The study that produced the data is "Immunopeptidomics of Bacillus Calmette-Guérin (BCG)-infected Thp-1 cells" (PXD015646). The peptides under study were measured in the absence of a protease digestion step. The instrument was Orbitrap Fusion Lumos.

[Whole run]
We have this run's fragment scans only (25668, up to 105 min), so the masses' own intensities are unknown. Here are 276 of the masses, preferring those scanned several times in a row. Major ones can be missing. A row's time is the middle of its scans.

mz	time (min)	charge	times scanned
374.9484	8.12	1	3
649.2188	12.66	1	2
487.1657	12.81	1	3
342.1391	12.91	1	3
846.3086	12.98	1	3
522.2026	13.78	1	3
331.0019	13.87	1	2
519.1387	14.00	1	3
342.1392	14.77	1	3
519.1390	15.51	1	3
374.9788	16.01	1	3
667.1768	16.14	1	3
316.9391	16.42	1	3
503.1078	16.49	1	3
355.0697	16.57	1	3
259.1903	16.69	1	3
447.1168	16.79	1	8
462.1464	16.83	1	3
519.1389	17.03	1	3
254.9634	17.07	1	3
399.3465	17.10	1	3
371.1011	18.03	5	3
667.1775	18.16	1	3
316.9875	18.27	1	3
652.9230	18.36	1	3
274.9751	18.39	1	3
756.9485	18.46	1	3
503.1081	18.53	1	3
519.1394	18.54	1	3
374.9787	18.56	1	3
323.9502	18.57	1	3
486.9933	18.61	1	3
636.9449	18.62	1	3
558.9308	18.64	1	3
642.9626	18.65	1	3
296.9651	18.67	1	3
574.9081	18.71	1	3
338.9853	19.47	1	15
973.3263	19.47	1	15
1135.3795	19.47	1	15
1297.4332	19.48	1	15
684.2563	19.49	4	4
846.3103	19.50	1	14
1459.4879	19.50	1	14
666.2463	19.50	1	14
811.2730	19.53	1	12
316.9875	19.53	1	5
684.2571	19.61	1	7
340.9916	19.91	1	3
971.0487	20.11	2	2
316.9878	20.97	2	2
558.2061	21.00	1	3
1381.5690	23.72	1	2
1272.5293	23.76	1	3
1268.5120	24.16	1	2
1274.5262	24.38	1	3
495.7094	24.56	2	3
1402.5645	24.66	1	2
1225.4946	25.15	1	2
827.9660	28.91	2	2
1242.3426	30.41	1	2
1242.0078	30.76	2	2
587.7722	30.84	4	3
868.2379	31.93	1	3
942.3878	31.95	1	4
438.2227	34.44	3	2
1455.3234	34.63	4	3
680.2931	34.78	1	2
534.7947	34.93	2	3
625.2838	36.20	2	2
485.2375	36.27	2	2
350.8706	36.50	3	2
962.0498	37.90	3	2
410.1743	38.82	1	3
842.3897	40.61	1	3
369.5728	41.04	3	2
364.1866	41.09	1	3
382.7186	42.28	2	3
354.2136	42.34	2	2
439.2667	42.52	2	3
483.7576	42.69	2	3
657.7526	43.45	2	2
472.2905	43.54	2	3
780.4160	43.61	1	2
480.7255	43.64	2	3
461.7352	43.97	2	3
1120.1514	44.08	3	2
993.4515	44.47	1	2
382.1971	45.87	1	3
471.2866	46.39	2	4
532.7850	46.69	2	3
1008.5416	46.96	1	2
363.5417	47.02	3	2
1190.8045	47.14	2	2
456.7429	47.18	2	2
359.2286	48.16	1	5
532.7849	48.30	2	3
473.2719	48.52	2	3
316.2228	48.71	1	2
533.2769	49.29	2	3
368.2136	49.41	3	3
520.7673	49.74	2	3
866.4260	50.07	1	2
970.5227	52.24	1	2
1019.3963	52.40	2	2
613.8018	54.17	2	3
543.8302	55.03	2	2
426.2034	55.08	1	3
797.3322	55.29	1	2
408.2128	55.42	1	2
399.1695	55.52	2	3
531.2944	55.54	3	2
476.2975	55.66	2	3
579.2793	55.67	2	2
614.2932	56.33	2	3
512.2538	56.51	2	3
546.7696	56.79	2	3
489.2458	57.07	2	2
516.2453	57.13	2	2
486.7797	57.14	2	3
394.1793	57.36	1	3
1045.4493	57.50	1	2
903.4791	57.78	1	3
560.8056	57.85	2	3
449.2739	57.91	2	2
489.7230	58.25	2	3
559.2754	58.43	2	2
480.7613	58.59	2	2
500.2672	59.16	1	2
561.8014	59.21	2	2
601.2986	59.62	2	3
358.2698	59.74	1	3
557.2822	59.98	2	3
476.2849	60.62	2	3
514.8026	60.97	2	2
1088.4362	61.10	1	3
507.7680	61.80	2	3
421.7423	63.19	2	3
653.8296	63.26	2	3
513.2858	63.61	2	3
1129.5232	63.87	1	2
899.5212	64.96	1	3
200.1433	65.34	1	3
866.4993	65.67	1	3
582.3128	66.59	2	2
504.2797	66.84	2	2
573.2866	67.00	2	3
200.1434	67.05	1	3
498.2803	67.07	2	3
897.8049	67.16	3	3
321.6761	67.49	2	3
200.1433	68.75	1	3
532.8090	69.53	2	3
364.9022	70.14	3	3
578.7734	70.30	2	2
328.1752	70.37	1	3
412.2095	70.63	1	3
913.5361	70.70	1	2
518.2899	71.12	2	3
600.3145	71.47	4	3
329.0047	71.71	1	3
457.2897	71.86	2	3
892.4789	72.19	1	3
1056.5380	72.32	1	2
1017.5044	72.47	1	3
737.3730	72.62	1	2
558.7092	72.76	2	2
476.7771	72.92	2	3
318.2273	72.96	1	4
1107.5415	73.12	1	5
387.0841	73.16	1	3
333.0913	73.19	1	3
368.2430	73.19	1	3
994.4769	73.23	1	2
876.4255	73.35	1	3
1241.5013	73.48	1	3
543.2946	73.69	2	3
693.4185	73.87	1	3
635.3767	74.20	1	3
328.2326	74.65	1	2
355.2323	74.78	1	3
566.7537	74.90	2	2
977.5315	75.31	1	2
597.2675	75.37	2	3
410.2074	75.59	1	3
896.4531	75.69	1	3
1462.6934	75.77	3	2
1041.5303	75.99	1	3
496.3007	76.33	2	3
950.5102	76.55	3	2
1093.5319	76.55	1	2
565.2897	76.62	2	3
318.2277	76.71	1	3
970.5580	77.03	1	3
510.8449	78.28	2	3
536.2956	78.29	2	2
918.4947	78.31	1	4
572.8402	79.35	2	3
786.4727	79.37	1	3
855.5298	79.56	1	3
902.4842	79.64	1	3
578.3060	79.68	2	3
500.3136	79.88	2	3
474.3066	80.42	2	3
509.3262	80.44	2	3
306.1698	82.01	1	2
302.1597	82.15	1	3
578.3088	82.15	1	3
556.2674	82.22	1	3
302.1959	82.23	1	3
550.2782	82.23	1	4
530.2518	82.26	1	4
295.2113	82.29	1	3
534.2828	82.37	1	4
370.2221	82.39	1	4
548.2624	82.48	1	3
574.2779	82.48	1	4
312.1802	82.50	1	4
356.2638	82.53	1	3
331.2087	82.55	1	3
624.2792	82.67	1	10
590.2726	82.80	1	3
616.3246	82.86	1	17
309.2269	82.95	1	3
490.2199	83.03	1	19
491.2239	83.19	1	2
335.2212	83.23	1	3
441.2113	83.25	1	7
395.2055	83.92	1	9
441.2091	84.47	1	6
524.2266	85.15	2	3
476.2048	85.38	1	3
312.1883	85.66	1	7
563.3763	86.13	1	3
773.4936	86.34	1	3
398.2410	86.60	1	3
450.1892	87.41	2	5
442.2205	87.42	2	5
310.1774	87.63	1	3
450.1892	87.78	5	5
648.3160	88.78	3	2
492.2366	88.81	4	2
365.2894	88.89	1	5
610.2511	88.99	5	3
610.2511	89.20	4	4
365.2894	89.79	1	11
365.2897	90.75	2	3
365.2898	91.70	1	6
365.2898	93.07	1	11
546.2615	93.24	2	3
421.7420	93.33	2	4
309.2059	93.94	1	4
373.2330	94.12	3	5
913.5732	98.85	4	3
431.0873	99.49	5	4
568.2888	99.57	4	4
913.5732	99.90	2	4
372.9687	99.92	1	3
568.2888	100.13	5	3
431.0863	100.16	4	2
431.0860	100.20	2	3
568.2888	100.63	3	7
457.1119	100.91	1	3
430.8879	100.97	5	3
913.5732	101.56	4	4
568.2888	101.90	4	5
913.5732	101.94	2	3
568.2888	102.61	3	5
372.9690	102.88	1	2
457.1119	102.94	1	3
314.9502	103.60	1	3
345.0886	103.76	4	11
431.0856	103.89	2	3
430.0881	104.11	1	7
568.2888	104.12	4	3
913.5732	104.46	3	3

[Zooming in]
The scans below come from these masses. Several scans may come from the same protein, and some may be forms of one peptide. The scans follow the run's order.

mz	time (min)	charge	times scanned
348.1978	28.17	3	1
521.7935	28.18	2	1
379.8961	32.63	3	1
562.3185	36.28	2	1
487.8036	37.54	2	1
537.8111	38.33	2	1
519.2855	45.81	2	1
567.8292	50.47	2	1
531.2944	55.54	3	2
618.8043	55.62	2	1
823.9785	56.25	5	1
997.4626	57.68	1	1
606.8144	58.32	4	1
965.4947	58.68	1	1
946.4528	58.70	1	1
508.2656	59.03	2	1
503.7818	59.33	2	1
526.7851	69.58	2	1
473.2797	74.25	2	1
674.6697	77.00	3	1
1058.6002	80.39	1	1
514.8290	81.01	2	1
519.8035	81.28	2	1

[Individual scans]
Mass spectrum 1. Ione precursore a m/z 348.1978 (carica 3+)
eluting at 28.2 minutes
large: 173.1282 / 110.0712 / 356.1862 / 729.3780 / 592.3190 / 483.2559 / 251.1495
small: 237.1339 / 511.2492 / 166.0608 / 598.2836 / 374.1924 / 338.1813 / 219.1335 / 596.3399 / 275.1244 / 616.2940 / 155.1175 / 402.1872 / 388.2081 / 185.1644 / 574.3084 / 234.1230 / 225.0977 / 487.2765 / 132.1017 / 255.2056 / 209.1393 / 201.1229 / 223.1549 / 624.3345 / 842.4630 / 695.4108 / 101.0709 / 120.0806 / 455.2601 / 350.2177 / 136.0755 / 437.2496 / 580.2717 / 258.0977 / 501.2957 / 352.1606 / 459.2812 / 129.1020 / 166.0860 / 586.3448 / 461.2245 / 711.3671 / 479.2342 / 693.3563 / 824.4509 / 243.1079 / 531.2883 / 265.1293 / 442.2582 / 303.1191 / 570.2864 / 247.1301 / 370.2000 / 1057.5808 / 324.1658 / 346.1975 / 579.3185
Proposed peptide: TVIHHVHSL (99%)
Source protein: Phospholipase ABHD3 (ABHD3, Q8WU67, Homo sapiens)
What each peak is: 110.0712 is imm H, 132.1017 is y1, 173.1282 is a2, 201.1229 is b2, 209.1393 is internal-HV-CO, 219.1335 is y2, 223.1549 is internal-IH-CO, 225.0977 is internal-HS, 237.1339 is internal-HV, 247.1301 is internal-HH-CO, 251.1495 is internal-IH, 275.1244 is internal-HH, 324.1658 is internal-VHS, 338.1813 is y3-H2O, 350.2177 is internal-VIH, 374.1924 is internal-HHV, 388.2081 is internal-IHH, 437.2496 is y4-H2O, 455.2601 is y4, 461.2245 is internal-HVHS, 487.2765 is internal-VIHH, 511.2492 is internal-HHVH, 574.3084 is y5-H2O, 592.3190 is y5, 711.3671 is y6-H2O, 729.3780 is y6, 824.4509 is b7, 842.4630 is y7

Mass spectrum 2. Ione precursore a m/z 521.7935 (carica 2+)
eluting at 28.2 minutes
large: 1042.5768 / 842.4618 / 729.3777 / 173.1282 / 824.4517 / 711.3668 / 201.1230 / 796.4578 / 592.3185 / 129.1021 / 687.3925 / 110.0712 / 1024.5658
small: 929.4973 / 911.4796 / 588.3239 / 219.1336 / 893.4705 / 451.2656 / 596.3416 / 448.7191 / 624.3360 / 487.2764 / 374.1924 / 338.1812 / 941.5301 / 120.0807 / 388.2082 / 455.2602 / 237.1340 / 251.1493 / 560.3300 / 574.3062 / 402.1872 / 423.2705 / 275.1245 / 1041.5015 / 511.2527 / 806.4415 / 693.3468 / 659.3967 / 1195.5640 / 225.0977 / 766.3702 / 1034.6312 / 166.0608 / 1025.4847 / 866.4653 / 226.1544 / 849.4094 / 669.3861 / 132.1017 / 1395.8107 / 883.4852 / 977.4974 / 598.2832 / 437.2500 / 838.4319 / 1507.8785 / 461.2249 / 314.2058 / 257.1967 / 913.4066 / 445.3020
Same neutral mass as scan 1, at another charge and at about the same time. The peaks in common include scan 1's b2, b7, y1, y2, y4, y5, y6 and y7.
Proposed peptide: TVIHHVHSL (99%)
Source protein: Phospholipase ABHD3 (ABHD3, Q8WU67, Homo sapiens)
What each peak is: 110.0712 is imm H, 132.1017 is y1, 173.1282 is a2, 201.1230 is b2, 219.1336 is y2, 225.0977 is internal-HS, 237.1340 is internal-HV, 251.1493 is internal-IH, 275.1245 is internal-HH, 314.2058 is b3, 338.1812 is y3-H2O, 374.1924 is internal-HHV, 388.2082 is internal-IHH, 423.2705 is a4, 437.2500 is y4-H2O, 451.2656 is b4, 455.2602 is y4, 461.2249 is internal-HVHS, 487.2764 is internal-VIHH, 511.2527 is internal-HHVH, 560.3300 is a5, 574.3062 is y5-H2O, 588.3239 is b5, 592.3185 is y5, 659.3967 is a6, 669.3861 is b6-H2O, 687.3925 is b6, 711.3668 is y6-H2O, 729.3777 is y6, 796.4578 is a7, 806.4415 is b7-H2O, 824.4517 is b7, 842.4618 is y7, 883.4852 is a8, 893.4705 is b8-H2O, 911.4796 is b8, 941.5301 is y8, 1042.5768 is precursor

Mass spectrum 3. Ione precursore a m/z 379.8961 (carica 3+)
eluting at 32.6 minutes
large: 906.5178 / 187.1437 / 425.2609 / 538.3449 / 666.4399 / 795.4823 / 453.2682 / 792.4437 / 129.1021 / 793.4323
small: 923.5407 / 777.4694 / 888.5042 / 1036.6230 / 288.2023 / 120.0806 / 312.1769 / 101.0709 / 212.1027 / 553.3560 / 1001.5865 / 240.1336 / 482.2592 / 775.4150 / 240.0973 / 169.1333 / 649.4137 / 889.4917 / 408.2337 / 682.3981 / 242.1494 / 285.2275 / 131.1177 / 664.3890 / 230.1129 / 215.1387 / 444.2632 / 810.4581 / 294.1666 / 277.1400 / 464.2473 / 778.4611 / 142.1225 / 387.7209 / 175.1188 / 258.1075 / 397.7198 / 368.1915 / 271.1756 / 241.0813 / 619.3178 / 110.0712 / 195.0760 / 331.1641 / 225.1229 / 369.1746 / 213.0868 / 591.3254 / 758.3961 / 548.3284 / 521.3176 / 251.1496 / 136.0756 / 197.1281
Proposed peptide: TLQEKIHRL (99%)
Source protein: Centrosomal protein CEP57L1 (CEP57L1, Q8IYX8, Homo sapiens)
What each peak is: 101.0709 is imm Q, 110.0712 is imm H, 187.1437 is a2, 197.1281 is b2-H2O, 215.1387 is b2, 230.1129 is internal-QE-CO, 240.0973 is internal-QE-H2O, 242.1494 is internal-LQ, 251.1496 is internal-IH, 258.1075 is internal-QE, 271.1756 is y2-NH3, 288.2023 is y2, 294.1666 is internal-HR, 408.2337 is y3-NH3, 425.2609 is y3, 453.2682 is y7-H2O 2+, 521.3176 is y4-NH3, 538.3449 is y4, 649.4137 is y5-NH3, 666.4399 is y5, 777.4694 is y6-H2O, 778.4611 is y6-NH3, 795.4823 is y6, 906.5178 is y7-NH3, 923.5407 is y7, 1036.6230 is y8

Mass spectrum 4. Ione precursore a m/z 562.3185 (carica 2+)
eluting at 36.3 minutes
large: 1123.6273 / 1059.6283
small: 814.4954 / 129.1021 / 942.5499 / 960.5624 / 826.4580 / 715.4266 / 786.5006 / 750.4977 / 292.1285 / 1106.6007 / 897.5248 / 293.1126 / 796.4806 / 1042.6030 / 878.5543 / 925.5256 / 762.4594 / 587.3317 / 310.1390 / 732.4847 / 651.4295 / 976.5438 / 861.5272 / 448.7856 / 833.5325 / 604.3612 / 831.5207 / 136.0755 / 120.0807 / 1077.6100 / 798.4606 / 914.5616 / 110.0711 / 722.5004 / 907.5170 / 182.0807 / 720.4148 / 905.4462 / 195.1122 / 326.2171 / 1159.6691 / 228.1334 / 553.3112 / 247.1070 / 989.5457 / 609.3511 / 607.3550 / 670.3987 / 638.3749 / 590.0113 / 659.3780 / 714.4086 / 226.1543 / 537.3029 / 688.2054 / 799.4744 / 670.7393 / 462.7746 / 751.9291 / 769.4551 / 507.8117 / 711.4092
Proposed peptide: LGRLM[Oxidation]KVQY (98%)
Source protein: Vacuolar protein sorting-associated protein 52 homolog (VPS52, Q8N1B4, Homo sapiens)
What each peak is: 136.0755 is imm Y, 182.0807 is y1, 292.1285 is y2-H2O, 293.1126 is y2-NH3, 310.1390 is y2, 462.7746 is b8-H2O 2+, 537.3029 is y4, 553.3112 is precursor-H2O 2+, 587.3317 is b5, 651.4295 is b6-CH4SO, 715.4266 is b6, 750.4977 is b7-CH4SO, 786.5006 is a7, 796.4806 is b7-H2O, 814.4954 is b7, 878.5543 is b8-CH4SO, 914.5616 is a8, 925.5256 is b8-NH3, 942.5499 is b8, 1123.6273 is precursor

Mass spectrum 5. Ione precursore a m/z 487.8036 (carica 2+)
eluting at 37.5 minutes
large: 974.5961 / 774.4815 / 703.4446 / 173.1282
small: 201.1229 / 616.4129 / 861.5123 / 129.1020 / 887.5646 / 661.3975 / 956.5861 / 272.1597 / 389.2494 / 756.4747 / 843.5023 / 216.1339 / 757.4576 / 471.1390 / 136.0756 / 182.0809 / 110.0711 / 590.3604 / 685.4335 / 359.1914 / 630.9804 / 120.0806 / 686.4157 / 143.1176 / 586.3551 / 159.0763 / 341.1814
Proposed peptide: SLASKVTRL (98%)
Source protein: BET1-like protein (BET1L, Q9NYM9, Homo sapiens)
What each peak is: 159.0763 is internal-AS, 173.1282 is a2, 201.1229 is b2, 216.1339 is internal-SK, 272.1597 is b3, 341.1814 is b4-H2O, 359.1914 is b4, 389.2494 is y3, 586.3551 is b6, 616.4129 is y5, 685.4335 is y6-H2O, 686.4157 is y6-NH3, 703.4446 is y6, 756.4747 is y7-H2O, 757.4576 is y7-NH3, 774.4815 is y7, 843.5023 is b8, 887.5646 is y8, 974.5961 is precursor

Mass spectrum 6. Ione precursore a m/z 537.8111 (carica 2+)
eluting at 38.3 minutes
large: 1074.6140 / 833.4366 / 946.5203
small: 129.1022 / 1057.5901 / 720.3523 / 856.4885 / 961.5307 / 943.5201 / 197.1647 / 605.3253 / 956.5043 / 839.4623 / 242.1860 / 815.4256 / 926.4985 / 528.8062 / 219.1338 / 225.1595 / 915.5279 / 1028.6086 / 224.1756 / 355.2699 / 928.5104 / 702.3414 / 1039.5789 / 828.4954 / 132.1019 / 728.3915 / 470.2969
Proposed peptide: KLIDRTESL (95%)
Source protein: Lymphocyte-specific protein 1 (LSP1, P33241, Homo sapiens)
What each peak is: 132.1019 is y1, 219.1338 is y2, 224.1756 is b2-H2O, 225.1595 is b2-NH3, 242.1860 is b2, 355.2699 is b3, 470.2969 is b4, 528.8062 is precursor-H2O 2+, 605.3253 is y5, 702.3414 is y6-H2O, 720.3523 is y6, 815.4256 is y7-H2O, 828.4954 is a7, 833.4366 is y7, 839.4623 is b7-NH3, 856.4885 is b7, 915.5279 is a8, 926.4985 is b8-NH3, 928.5104 is y8-H2O, 943.5201 is b8, 946.5203 is y8, 1074.6140 is precursor

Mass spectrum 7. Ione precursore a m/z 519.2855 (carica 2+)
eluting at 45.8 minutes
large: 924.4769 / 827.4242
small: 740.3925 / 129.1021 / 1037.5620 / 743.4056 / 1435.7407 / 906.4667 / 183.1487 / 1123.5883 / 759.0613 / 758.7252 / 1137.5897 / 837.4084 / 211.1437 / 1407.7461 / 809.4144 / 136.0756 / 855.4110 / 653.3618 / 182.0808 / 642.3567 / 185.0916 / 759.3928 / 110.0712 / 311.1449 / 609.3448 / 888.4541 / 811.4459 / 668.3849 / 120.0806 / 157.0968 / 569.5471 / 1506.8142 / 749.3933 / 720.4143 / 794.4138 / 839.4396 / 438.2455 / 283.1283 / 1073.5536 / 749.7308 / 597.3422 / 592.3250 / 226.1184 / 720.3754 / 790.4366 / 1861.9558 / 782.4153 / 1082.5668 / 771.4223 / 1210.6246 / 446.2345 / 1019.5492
Proposed peptide: LPSSTRITY (99%)
Source protein: Protein capicua homolog (CIC, Q96RK0, Homo sapiens)
What each peak is: 136.0756 is imm Y, 157.0968 is internal-PS-CO, 182.0808 is y1, 183.1487 is a2, 185.0916 is internal-PS, 211.1437 is b2, 283.1283 is y2, 642.3567 is b6, 653.3618 is y5, 740.3925 is y6, 809.4144 is y7-H2O, 827.4242 is y7, 906.4667 is y8-H2O, 924.4769 is y8, 1037.5620 is precursor

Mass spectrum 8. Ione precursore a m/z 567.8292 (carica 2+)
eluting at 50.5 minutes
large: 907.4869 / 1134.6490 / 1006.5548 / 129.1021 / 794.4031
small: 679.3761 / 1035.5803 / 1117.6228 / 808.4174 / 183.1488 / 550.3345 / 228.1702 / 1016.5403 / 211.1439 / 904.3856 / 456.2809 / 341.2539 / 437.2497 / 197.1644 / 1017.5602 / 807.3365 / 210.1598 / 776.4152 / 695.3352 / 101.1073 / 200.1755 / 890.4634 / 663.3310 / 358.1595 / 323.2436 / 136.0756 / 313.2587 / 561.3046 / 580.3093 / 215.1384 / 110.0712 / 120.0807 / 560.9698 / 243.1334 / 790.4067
Proposed peptide: KVIDEIYRV (99%)
Source protein: F-box only protein 28 (FBXO28, Q9NVF7, Homo sapiens)
What each peak is: 101.1073 is a1, 136.0756 is imm Y, 200.1755 is a2, 210.1598 is b2-H2O, 211.1439 is b2-NH3, 215.1384 is internal-EI-CO, 228.1702 is b2, 243.1334 is internal-EI, 313.2587 is a3, 323.2436 is b3-H2O, 341.2539 is b3, 358.1595 is internal-IDE, 437.2497 is y3, 456.2809 is b4, 550.3345 is y4, 679.3761 is y5, 794.4031 is y6, 890.4634 is y7-NH3, 907.4869 is y7, 1006.5548 is y8, 1134.6490 is precursor

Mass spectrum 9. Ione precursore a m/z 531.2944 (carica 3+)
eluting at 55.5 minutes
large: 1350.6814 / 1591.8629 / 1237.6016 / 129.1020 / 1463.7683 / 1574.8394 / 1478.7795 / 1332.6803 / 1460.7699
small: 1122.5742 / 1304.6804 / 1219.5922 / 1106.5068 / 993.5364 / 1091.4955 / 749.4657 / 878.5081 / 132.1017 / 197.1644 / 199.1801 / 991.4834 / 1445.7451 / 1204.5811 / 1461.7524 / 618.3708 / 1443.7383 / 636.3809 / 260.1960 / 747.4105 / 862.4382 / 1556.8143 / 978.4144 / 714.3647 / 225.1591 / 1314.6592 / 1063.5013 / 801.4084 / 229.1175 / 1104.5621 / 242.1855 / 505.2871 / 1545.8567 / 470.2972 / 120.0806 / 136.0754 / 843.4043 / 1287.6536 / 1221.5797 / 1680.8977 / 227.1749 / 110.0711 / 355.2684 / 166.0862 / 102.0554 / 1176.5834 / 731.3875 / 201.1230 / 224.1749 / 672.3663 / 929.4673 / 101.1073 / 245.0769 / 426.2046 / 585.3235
Proposed peptide: KLLDEDEIRGYKL (99%)
Source protein: 17S U2 SnRNP complex component HTATSF1 (HTATSF1, O43719, Homo sapiens)
What each peak is: 101.1073 is a1, 102.0554 is imm E, 132.1017 is y1, 136.0754 is imm Y, 199.1801 is internal-LL-CO, 201.1230 is internal-LD-CO, 224.1749 is b2-H2O, 225.1591 is b2-NH3, 227.1749 is internal-LL, 229.1175 is internal-LD, 242.1855 is b2, 245.0769 is internal-DE, 260.1960 is y2, 355.2684 is b3, 470.2972 is b4, 505.2871 is internal-RGYK, 636.3809 is y5, 714.3647 is b6, 749.4657 is y6, 843.4043 is b7, 878.5081 is y7, 993.5364 is y8, 1104.5621 is y9-H2O, 1122.5742 is y9, 1219.5922 is y10-H2O, 1237.6016 is y10, 1304.6804 is a11, 1314.6592 is b11-H2O, 1332.6803 is b11, 1350.6814 is y11, 1443.7383 is b12-NH3, 1445.7451 is y12-H2O, 1460.7699 is b12, 1463.7683 is y12, 1591.8629 is precursor

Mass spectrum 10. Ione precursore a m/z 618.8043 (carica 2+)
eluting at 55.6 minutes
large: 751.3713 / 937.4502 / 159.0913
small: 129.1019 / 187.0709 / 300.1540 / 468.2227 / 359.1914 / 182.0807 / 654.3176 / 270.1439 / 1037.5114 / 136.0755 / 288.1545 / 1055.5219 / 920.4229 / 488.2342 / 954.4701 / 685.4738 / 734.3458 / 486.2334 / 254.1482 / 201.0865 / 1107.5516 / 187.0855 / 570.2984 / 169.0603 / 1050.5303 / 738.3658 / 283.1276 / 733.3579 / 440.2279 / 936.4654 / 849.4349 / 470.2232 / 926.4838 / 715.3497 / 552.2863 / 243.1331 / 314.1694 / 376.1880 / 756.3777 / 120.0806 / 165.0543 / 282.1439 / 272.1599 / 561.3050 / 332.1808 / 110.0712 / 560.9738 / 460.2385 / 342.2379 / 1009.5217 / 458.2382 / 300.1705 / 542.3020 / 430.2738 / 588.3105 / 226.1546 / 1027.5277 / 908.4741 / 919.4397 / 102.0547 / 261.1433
Proposed peptide: EGIWPRQSTY (99%)
Source protein: Phospholipase ABHD3 (ABHD3, Q8WU67, Homo sapiens)
What each peak is: 102.0547 is a1, 136.0755 is imm Y, 159.0913 is imm W, 169.0603 is b2-H2O, 182.0807 is y1, 187.0709 is b2, 272.1599 is a3, 282.1439 is b3-H2O, 283.1276 is y2, 300.1540 is b3, 300.1705 is internal-IW, 376.1880 is y6 2+, 458.2382 is a4, 468.2227 is b4-H2O, 486.2334 is b4, 570.2984 is internal-PRQST, 654.3176 is y5, 733.3579 is y6-H2O, 734.3458 is y6-NH3, 751.3713 is y6, 849.4349 is b7-H2O, 919.4397 is y7-H2O, 920.4229 is y7-NH3, 926.4838 is a8, 936.4654 is b8-H2O, 937.4502 is y7, 954.4701 is b8, 1027.5277 is a9, 1037.5114 is b9-H2O, 1050.5303 is y8, 1055.5219 is b9, 1107.5516 is y9

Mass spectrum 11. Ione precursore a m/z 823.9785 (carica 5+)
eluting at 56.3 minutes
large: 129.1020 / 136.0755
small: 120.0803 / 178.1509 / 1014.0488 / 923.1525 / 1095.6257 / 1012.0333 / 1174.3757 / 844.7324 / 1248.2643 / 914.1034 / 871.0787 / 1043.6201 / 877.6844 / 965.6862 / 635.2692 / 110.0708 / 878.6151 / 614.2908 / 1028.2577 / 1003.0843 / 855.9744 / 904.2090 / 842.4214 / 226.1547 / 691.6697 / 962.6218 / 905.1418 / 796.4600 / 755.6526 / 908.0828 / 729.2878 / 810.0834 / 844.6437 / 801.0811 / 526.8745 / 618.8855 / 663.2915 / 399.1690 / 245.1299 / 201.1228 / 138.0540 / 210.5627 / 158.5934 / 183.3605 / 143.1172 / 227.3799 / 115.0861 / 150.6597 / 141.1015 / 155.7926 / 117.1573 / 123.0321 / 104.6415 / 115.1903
Proposed peptide: no reliable match

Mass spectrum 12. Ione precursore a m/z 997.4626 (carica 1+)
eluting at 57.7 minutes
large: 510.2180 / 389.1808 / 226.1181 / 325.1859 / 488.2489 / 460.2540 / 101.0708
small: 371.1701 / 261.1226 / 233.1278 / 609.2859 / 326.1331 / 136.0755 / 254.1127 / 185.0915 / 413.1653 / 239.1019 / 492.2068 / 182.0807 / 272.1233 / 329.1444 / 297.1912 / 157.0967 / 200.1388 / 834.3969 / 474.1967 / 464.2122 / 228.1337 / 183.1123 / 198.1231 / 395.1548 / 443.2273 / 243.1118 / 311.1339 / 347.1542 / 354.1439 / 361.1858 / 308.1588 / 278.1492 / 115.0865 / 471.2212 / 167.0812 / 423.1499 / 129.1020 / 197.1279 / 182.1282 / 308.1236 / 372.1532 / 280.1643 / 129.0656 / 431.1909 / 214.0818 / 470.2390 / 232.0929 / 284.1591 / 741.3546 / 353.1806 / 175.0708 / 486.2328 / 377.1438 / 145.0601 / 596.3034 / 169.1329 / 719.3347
Proposed peptide: YPQVPSSGY (99%)
Source protein: Annexin A7 (ANXA7, P20073, Homo sapiens)
What each peak is: 101.0708 is imm Q, 136.0755 is imm Y, 145.0601 is internal-SG, 157.0967 is internal-PS-CO, 167.0812 is internal-PS-H2O, 169.1329 is internal-VP-CO, 175.0708 is internal-SS, 182.0807 is y1, 185.0915 is internal-PS, 197.1279 is internal-VP, 198.1231 is internal-PQ-CO, 200.1388 is internal-QV-CO, 214.0818 is internal-SSG-H2O, 226.1181 is internal-PQ, 228.1337 is internal-QV, 232.0929 is internal-SSG, 233.1278 is a2, 239.1019 is y2, 254.1127 is internal-PSS-H2O, 261.1226 is b2, 272.1233 is internal-PSS, 284.1591 is internal-VPS, 308.1236 is y3-H2O, 325.1859 is internal-PQV, 326.1331 is y3, 329.1444 is internal-PSSG, 361.1858 is a3, 389.1808 is b3, 395.1548 is y4-H2O, 413.1653 is y4, 460.2540 is a4, 470.2390 is b4-H2O, 471.2212 is b4-NH3, 488.2489 is b4, 492.2068 is y5-H2O, 510.2180 is y5, 596.3034 is internal-PQVPSS, 609.2859 is y6, 719.3347 is y7-H2O, 741.3546 is b7-H2O, 834.3969 is y8

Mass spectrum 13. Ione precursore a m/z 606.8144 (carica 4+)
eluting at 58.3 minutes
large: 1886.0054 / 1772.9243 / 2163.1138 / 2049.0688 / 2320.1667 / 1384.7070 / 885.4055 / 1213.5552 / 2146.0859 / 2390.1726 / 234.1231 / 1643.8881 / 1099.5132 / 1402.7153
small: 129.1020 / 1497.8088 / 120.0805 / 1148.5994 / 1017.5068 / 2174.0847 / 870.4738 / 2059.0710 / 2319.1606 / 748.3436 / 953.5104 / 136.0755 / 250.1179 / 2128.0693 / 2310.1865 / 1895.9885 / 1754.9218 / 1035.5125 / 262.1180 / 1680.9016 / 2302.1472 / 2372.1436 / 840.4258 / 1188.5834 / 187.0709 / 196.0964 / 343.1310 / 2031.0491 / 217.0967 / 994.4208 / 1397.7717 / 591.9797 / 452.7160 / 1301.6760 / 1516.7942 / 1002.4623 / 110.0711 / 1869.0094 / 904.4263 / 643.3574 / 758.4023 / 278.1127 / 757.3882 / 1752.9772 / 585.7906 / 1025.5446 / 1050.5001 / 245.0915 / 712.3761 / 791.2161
Proposed peptide: NFNYIEFTRILKHGAKDKDD (90%)
Source protein: Myosin regulatory light chain 12A (MYL12A, P19105, Homo sapiens) (or a close relative)
What each peak is: 110.0711 is imm H, 120.0805 is imm F, 136.0755 is imm Y, 234.1231 is a2, 245.0915 is b2-NH3, 250.1179 is y7 3+, 262.1180 is b2, 278.1127 is internal-NY, 748.3436 is y7, 885.4055 is y8, 1643.8881 is y14, 1754.9218 is y15-H2O, 1772.9243 is y15, 1886.0054 is y16, 2031.0491 is b17-NH3, 2049.0688 is y17, 2146.0859 is y18-NH3, 2163.1138 is y18, 2310.1865 is y19

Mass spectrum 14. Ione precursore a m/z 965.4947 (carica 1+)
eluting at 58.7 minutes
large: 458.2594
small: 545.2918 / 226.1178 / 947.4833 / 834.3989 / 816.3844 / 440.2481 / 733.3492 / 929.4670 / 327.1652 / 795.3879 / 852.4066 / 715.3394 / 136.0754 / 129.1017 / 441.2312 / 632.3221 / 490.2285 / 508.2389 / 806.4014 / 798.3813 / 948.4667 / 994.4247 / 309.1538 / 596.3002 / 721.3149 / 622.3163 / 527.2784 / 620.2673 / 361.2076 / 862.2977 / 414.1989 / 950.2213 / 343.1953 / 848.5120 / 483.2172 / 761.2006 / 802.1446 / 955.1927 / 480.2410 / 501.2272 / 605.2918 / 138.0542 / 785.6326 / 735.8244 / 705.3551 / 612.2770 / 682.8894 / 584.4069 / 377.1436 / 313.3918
Proposed peptide: IGYSSPQTL (99%)
Source protein: Fatty acid CoA ligase Acsl3 (ACSL3, O95573, Homo sapiens)
What each peak is: 136.0754 is imm Y, 226.1178 is internal-PQ, 309.1538 is internal-PQT-H2O, 327.1652 is internal-PQT, 343.1953 is y3-H2O, 361.2076 is y3, 414.1989 is internal-SPQT, 440.2481 is y4-H2O, 441.2312 is y4-NH3, 458.2594 is y4, 480.2410 is a5, 490.2285 is b5-H2O, 508.2389 is b5, 527.2784 is y5-H2O, 545.2918 is y5, 605.2918 is b6, 632.3221 is y6, 705.3551 is a7, 715.3394 is b7-H2O, 733.3492 is b7, 795.3879 is y7, 806.4014 is a8, 816.3844 is b8-H2O, 834.3989 is b8, 852.4066 is y8, 947.4833 is precursor-H2O, 948.4667 is precursor-NH3

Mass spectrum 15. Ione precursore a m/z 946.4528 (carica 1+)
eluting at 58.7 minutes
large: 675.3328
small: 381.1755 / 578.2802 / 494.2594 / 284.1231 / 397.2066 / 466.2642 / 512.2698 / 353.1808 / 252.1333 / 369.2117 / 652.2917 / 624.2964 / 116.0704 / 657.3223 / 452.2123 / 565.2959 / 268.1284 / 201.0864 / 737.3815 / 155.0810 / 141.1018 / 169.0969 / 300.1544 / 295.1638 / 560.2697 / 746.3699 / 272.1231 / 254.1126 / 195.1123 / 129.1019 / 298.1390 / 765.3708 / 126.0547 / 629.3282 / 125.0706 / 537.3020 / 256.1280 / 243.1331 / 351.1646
Proposed peptide: EAAPPGELY (99%)
Source protein: HIRA-interacting protein 3 (HIRIP3, Q9BW71, Homo sapiens)
What each peak is: 141.1018 is internal-AP-CO, 155.0810 is internal-PG, 169.0969 is internal-AP, 195.1123 is internal-PP, 201.0864 is b2, 243.1331 is internal-EL, 252.1333 is internal-PPG, 272.1231 is b3, 284.1231 is internal-PGE, 295.1638 is y2, 300.1544 is internal-GEL, 351.1646 is b4-H2O, 381.1755 is internal-PPGE, 397.2066 is internal-PGEL, 494.2594 is internal-PPGEL, 560.2697 is y5-H2O, 578.2802 is y5, 624.2964 is a7, 652.2917 is b7, 657.3223 is y6-H2O, 675.3328 is y6, 737.3815 is a8, 746.3699 is y7, 765.3708 is b8

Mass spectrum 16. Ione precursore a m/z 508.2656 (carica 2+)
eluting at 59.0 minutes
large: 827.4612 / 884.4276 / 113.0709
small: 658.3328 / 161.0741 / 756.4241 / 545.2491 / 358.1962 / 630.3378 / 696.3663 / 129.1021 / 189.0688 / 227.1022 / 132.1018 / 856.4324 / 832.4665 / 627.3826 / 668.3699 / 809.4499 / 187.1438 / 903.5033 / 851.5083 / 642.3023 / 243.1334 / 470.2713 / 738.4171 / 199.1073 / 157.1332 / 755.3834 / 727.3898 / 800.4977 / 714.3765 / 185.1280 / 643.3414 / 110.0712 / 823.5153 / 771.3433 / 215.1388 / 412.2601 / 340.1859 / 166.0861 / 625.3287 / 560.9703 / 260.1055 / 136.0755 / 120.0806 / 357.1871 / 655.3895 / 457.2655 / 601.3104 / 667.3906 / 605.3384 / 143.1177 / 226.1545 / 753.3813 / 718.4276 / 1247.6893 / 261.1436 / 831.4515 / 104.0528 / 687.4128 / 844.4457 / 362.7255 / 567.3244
Proposed peptide: GMAERIPEL (99%)
Source protein: Fatty acid CoA ligase Acsl3 (ACSL3, O95573, Homo sapiens)
What each peak is: 104.0528 is imm M, 132.1018 is y1, 161.0741 is a2, 189.0688 is b2, 199.1073 is internal-PE-CO, 227.1022 is internal-PE, 243.1334 is y2-H2O, 260.1055 is b3, 261.1436 is y2, 340.1859 is y3-H2O, 357.1871 is internal-AER, 358.1962 is y3, 470.2713 is internal-AERI, 545.2491 is b5, 627.3826 is y5, 630.3378 is a6, 658.3328 is b6, 727.3898 is a7, 738.4171 is y6-H2O, 755.3834 is b7, 756.4241 is y6, 809.4499 is y7-H2O, 827.4612 is y7, 856.4324 is a8, 884.4276 is b8

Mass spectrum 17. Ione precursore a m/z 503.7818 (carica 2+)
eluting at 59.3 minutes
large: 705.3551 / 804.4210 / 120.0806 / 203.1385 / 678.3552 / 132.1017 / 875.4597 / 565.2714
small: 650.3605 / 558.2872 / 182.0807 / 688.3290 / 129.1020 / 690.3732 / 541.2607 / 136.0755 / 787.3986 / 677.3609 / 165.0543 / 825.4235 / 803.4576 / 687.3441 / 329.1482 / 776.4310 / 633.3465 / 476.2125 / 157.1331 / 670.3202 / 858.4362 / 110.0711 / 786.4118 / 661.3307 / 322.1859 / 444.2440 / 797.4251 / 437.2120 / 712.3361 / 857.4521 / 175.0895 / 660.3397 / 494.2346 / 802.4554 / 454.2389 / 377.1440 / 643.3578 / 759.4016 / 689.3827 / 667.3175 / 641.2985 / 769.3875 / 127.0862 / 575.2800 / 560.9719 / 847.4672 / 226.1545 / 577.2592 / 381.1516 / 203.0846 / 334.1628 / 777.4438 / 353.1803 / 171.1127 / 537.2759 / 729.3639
Proposed peptide: KTVDNFVAL (99%)
Source protein: Peptidyl-prolyl cis-trans isomerase B (PPIB, P23284, Homo sapiens)
What each peak is: 120.0806 is imm F, 132.1017 is y1, 171.1127 is internal-VA, 203.1385 is y2, 353.1803 is b6 2+, 377.1440 is internal-DNF, 444.2440 is b4, 476.2125 is internal-VDNF, 541.2607 is b5-NH3, 558.2872 is b5, 660.3397 is y6-H2O, 677.3609 is a6, 687.3441 is b6-H2O, 688.3290 is b6-NH3, 705.3551 is b6, 759.4016 is y7-H2O, 776.4310 is a7, 786.4118 is b7-H2O, 787.3986 is b7-NH3, 804.4210 is b7, 847.4672 is a8, 857.4521 is b8-H2O, 858.4362 is b8-NH3, 875.4597 is b8

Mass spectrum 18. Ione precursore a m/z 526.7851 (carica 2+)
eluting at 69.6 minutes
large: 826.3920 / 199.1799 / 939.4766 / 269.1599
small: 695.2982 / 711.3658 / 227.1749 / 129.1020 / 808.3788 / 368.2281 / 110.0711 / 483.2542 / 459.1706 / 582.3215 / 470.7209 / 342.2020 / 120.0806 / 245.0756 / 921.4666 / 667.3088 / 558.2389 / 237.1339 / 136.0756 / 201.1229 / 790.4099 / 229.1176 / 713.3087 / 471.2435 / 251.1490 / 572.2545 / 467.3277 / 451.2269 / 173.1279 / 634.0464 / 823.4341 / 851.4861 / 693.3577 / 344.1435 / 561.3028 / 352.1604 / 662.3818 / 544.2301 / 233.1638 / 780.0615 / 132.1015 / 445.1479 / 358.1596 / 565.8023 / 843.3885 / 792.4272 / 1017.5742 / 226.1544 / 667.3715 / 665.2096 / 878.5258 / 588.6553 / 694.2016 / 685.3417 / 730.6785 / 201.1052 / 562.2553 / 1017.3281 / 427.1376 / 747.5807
Proposed peptide: ILDEVDVHI (99%)
Source protein: Vacuolar protein sorting-associated protein 52 homolog (VPS52, Q8N1B4, Homo sapiens)
What each peak is: 110.0711 is imm H, 132.1015 is y1, 199.1799 is a2, 201.1229 is internal-LD-CO, 227.1749 is b2, 229.1176 is internal-LD, 237.1339 is internal-VH, 245.0756 is internal-DE, 251.1490 is y2-H2O, 269.1599 is y2, 342.2020 is b3, 344.1435 is internal-DEV, 352.1604 is internal-DVH, 358.1596 is internal-LDE, 368.2281 is y3, 451.2269 is internal-VDVH, 459.1706 is internal-DEVD, 471.2435 is b4, 483.2542 is y4, 582.3215 is y5, 685.3417 is b6, 693.3577 is y6-H2O, 711.3658 is y6, 808.3788 is y7-H2O, 826.3920 is y7, 921.4666 is b8, 939.4766 is y8

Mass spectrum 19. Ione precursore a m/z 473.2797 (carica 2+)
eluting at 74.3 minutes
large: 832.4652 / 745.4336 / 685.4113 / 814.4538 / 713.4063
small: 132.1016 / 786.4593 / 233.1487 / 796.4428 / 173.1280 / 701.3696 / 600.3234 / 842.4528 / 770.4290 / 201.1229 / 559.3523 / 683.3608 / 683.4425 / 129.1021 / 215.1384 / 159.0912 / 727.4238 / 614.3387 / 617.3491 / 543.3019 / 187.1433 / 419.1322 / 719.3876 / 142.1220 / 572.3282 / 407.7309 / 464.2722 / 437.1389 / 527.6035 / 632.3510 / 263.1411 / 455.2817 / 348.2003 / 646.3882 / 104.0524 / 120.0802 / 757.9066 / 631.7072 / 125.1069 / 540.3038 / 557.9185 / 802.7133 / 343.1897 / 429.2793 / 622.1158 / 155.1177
Proposed peptide: LSWRGLTL (95%)
Source protein: Sialic acid-binding Ig-like lectin 9 (SIGLEC9, Q9Y336, Homo sapiens)
What each peak is: 132.1016 is y1, 159.0912 is imm W, 173.1280 is a2, 201.1229 is b2, 215.1384 is y2-H2O, 233.1487 is y2, 343.1897 is internal-WR, 348.2003 is b6-H2O 2+, 407.7309 is b7 2+, 464.2722 is precursor-H2O 2+, 543.3019 is b4, 559.3523 is y5, 572.3282 is a5, 600.3234 is b5, 685.4113 is a6, 713.4063 is b6, 727.4238 is y6-H2O, 745.4336 is y6, 786.4593 is a7, 796.4428 is b7-H2O, 814.4538 is b7, 832.4652 is y7

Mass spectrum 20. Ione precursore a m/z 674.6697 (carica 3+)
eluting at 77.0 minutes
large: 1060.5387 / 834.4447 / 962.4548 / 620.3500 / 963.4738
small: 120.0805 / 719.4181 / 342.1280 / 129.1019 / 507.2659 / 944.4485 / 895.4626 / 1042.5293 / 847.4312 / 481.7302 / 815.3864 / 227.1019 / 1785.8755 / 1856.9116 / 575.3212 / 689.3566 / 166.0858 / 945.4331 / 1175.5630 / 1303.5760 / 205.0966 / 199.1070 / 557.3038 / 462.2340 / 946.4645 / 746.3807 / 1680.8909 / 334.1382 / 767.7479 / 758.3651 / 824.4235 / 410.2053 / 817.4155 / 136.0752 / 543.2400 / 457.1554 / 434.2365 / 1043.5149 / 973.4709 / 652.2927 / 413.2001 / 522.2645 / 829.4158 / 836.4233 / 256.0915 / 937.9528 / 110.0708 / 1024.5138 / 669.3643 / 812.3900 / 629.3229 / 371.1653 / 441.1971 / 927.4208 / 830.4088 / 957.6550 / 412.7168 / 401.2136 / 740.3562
Proposed peptide: FGEKLNGTDPEDVIRNAF (99%)
Source protein: Myosin regulatory light chain 12A (MYL12A, P19105, Homo sapiens) (or a close relative)
What each peak is: 120.0805 is imm F, 166.0858 is y1, 199.1070 is internal-PE-CO, 205.0966 is b2, 227.1019 is internal-PE, 334.1382 is b3, 342.1280 is internal-DPE, 434.2365 is a4, 441.1971 is internal-PEDV, 457.1554 is internal-DPED, 462.2340 is b4, 481.7302 is b9 2+, 507.2659 is y4, 522.2645 is y9-NH3 2+, 557.3038 is b5-H2O, 575.3212 is b5, 620.3500 is y5, 652.2927 is b12 2+, 689.3566 is b6, 719.4181 is y6, 746.3807 is b7, 758.3651 is b14 2+, 817.4155 is y7-NH3, 829.4158 is b8-H2O, 830.4088 is b8-NH3, 834.4447 is y7, 836.4233 is b15 2+, 847.4312 is b8, 944.4485 is b9-H2O, 945.4331 is b9-NH3, 946.4645 is y8-NH3, 962.4548 is b9, 1042.5293 is y9-H2O, 1043.5149 is y9-NH3, 1060.5387 is y9, 1175.5630 is y10, 1303.5760 is b12, 1785.8755 is b16, 1856.9116 is b17

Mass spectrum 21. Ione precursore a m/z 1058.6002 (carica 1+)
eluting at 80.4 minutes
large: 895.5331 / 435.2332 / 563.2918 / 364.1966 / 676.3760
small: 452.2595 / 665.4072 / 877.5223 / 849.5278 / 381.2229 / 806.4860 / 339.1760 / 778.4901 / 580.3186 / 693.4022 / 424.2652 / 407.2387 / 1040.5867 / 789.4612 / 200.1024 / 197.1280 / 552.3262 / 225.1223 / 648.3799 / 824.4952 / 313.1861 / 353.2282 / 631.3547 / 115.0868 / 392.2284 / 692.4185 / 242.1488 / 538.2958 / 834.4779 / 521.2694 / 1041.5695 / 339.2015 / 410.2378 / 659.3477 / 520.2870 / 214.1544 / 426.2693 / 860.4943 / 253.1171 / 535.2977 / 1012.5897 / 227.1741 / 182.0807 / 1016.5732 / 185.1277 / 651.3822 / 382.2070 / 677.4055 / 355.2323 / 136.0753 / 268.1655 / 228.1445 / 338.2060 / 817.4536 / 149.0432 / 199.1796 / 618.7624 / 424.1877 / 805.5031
Proposed peptide: [Gln->pyro-Glu]-QLRAQILAY (99%)
Source protein: SWI/SNF-related matrix-associated actin-dependent regulator of chromatin subfamily A member 2 (SMARCA2, P51531, Homo sapiens)
What each peak is: 136.0753 is imm Y, 182.0807 is y1, 185.1277 is internal-LA, 197.1280 is a2, 199.1796 is internal-IL-CO, 200.1024 is internal-AQ, 214.1544 is internal-QI-CO, 225.1223 is b2, 227.1741 is internal-IL, 228.1445 is internal-RA, 242.1488 is internal-QI, 253.1171 is y2, 313.1861 is internal-AQI, 353.2282 is a3, 355.2323 is internal-QIL, 381.2229 is b3, 424.2652 is a4, 426.2693 is internal-AQIL, 435.2332 is b4-NH3, 452.2595 is b4, 552.3262 is a5, 563.2918 is b5-NH3, 580.3186 is b5, 665.4072 is a6, 676.3760 is b6-NH3, 693.4022 is b6, 778.4901 is a7, 789.4612 is b7-NH3, 806.4860 is b7, 817.4536 is y7-NH3, 834.4779 is y7, 849.5278 is a8, 860.4943 is b8-NH3, 877.5223 is b8, 1040.5867 is precursor-H2O, 1041.5695 is precursor-NH3

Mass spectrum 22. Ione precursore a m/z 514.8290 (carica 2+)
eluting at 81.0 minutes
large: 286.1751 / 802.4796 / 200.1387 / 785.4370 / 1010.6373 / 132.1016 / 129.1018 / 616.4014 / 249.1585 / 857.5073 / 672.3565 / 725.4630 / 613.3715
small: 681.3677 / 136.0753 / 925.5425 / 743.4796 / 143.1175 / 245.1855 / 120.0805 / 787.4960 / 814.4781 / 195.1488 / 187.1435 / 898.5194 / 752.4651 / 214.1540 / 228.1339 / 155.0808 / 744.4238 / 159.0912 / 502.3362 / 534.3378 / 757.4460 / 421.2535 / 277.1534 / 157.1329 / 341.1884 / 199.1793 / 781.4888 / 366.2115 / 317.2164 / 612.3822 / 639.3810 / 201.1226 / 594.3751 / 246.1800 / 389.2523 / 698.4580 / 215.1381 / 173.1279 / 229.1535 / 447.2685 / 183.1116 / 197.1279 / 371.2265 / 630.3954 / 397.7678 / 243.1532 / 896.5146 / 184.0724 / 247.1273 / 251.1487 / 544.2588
Proposed peptide: QLLKFIPGL (98%)
Source protein: Cytohesin-interacting protein (CYTIP, O60759, Homo sapiens)
What each peak is: 120.0805 is imm F, 132.1016 is y1, 214.1540 is a2, 286.1751 is y3, 389.2523 is internal-LKF, 502.3362 is internal-LLKF, 612.3822 is b5-H2O, 613.3715 is b5-NH3, 630.3954 is b5, 725.4630 is b6-H2O, 743.4796 is b6

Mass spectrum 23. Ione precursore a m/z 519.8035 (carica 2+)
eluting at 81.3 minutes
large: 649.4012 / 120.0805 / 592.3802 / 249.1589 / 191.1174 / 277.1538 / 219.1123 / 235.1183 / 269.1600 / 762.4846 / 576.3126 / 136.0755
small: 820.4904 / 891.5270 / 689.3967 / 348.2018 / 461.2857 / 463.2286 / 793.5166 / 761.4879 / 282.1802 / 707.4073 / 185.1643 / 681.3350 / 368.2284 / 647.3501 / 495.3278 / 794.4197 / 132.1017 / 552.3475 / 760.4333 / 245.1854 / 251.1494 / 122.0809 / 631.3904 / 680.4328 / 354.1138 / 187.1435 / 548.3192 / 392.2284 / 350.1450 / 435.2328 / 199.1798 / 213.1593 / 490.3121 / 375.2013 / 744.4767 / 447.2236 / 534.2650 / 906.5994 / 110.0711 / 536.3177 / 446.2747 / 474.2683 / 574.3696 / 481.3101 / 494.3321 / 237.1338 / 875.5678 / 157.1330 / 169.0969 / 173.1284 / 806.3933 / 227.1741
Proposed peptide: FAIDPHLLL (99%)
Source protein: Sister chromatid cohesion protein PDS5 homolog A (PDS5A, Q29RF7, Homo sapiens)
What each peak is: 110.0711 is imm H, 120.0805 is imm F, 132.1017 is y1, 191.1174 is a2, 219.1123 is b2, 227.1741 is y2-H2O, 245.1854 is y2, 348.2018 is internal-PHL, 350.1450 is internal-DPH, 447.2236 is b4, 461.2857 is internal-PHLL, 463.2286 is internal-IDPH, 495.3278 is y4, 592.3802 is y5, 681.3350 is b6, 689.3967 is y6-H2O, 707.4073 is y6, 794.4197 is b7, 820.4904 is y7, 891.5270 is y8

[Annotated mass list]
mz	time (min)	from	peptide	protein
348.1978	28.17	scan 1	TVIHHVHSL	ABHD3
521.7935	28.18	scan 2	TVIHHVHSL	ABHD3
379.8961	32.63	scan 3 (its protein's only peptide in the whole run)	TLQEKIHRL	CEP57L1 (rests on one peptide)
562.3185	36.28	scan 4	LGRLM[Oxidation]KVQY	VPS52
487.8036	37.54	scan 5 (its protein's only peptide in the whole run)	SLASKVTRL	BET1L (rests on one peptide)
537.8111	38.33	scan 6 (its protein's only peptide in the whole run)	KLIDRTESL	LSP1 (rests on one peptide)
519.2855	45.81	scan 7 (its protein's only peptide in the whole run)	LPSSTRITY	CIC (rests on one peptide)
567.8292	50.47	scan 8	KVIDEIYRV	FBXO28
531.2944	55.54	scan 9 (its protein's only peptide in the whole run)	KLLDEDEIRGYKL	HTATSF1 (rests on one peptide)
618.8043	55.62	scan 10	EGIWPRQSTY	ABHD3
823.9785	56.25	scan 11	unknown	-
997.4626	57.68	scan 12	YPQVPSSGY	ANXA7
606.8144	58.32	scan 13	NFNYIEFTRILKHGAKDKDD	MYL12A (or a close relative)
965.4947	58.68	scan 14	IGYSSPQTL	ACSL3
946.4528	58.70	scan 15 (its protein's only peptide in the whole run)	EAAPPGELY	HIRIP3 (rests on one peptide)
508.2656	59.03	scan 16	GMAERIPEL	ACSL3
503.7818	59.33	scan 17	KTVDNFVAL	PPIB
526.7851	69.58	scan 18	ILDEVDVHI	VPS52
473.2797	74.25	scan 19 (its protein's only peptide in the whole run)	LSWRGLTL	SIGLEC9 (rests on one peptide)
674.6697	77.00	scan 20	FGEKLNGTDPEDVIRNAF	MYL12A (or a close relative)
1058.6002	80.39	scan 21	[Gln->pyro-Glu]-QLRAQILAY	SMARCA2
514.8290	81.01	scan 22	QLLKFIPGL	CYTIP
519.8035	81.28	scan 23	FAIDPHLLL	PDS5A

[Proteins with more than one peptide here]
- Scans 1, 2 and 10: 2 peptides of Phospholipase ABHD3 (ABHD3, Q8WU67, Homo sapiens). These scans cover residues 200-208 and 380-389 of its 409 residues.
- Scans 4 and 18: 2 peptides of Vacuolar protein sorting-associated protein 52 homolog (VPS52, Q8N1B4, Homo sapiens). These scans cover residues 53-61 and 304-312 of its 723 residues.
- Scans 13 and 20: 2 peptides of Myosin regulatory light chain 12A (MYL12A, P19105, Homo sapiens). These scans cover residues 89-106 and 152-171 of its 171 residues. Each could also come from a close relative.
- Scans 14 and 16: 2 peptides of Fatty acid CoA ligase Acsl3 (ACSL3, O95573, Homo sapiens). These scans cover residues 310-318 and 349-357 of its 720 residues.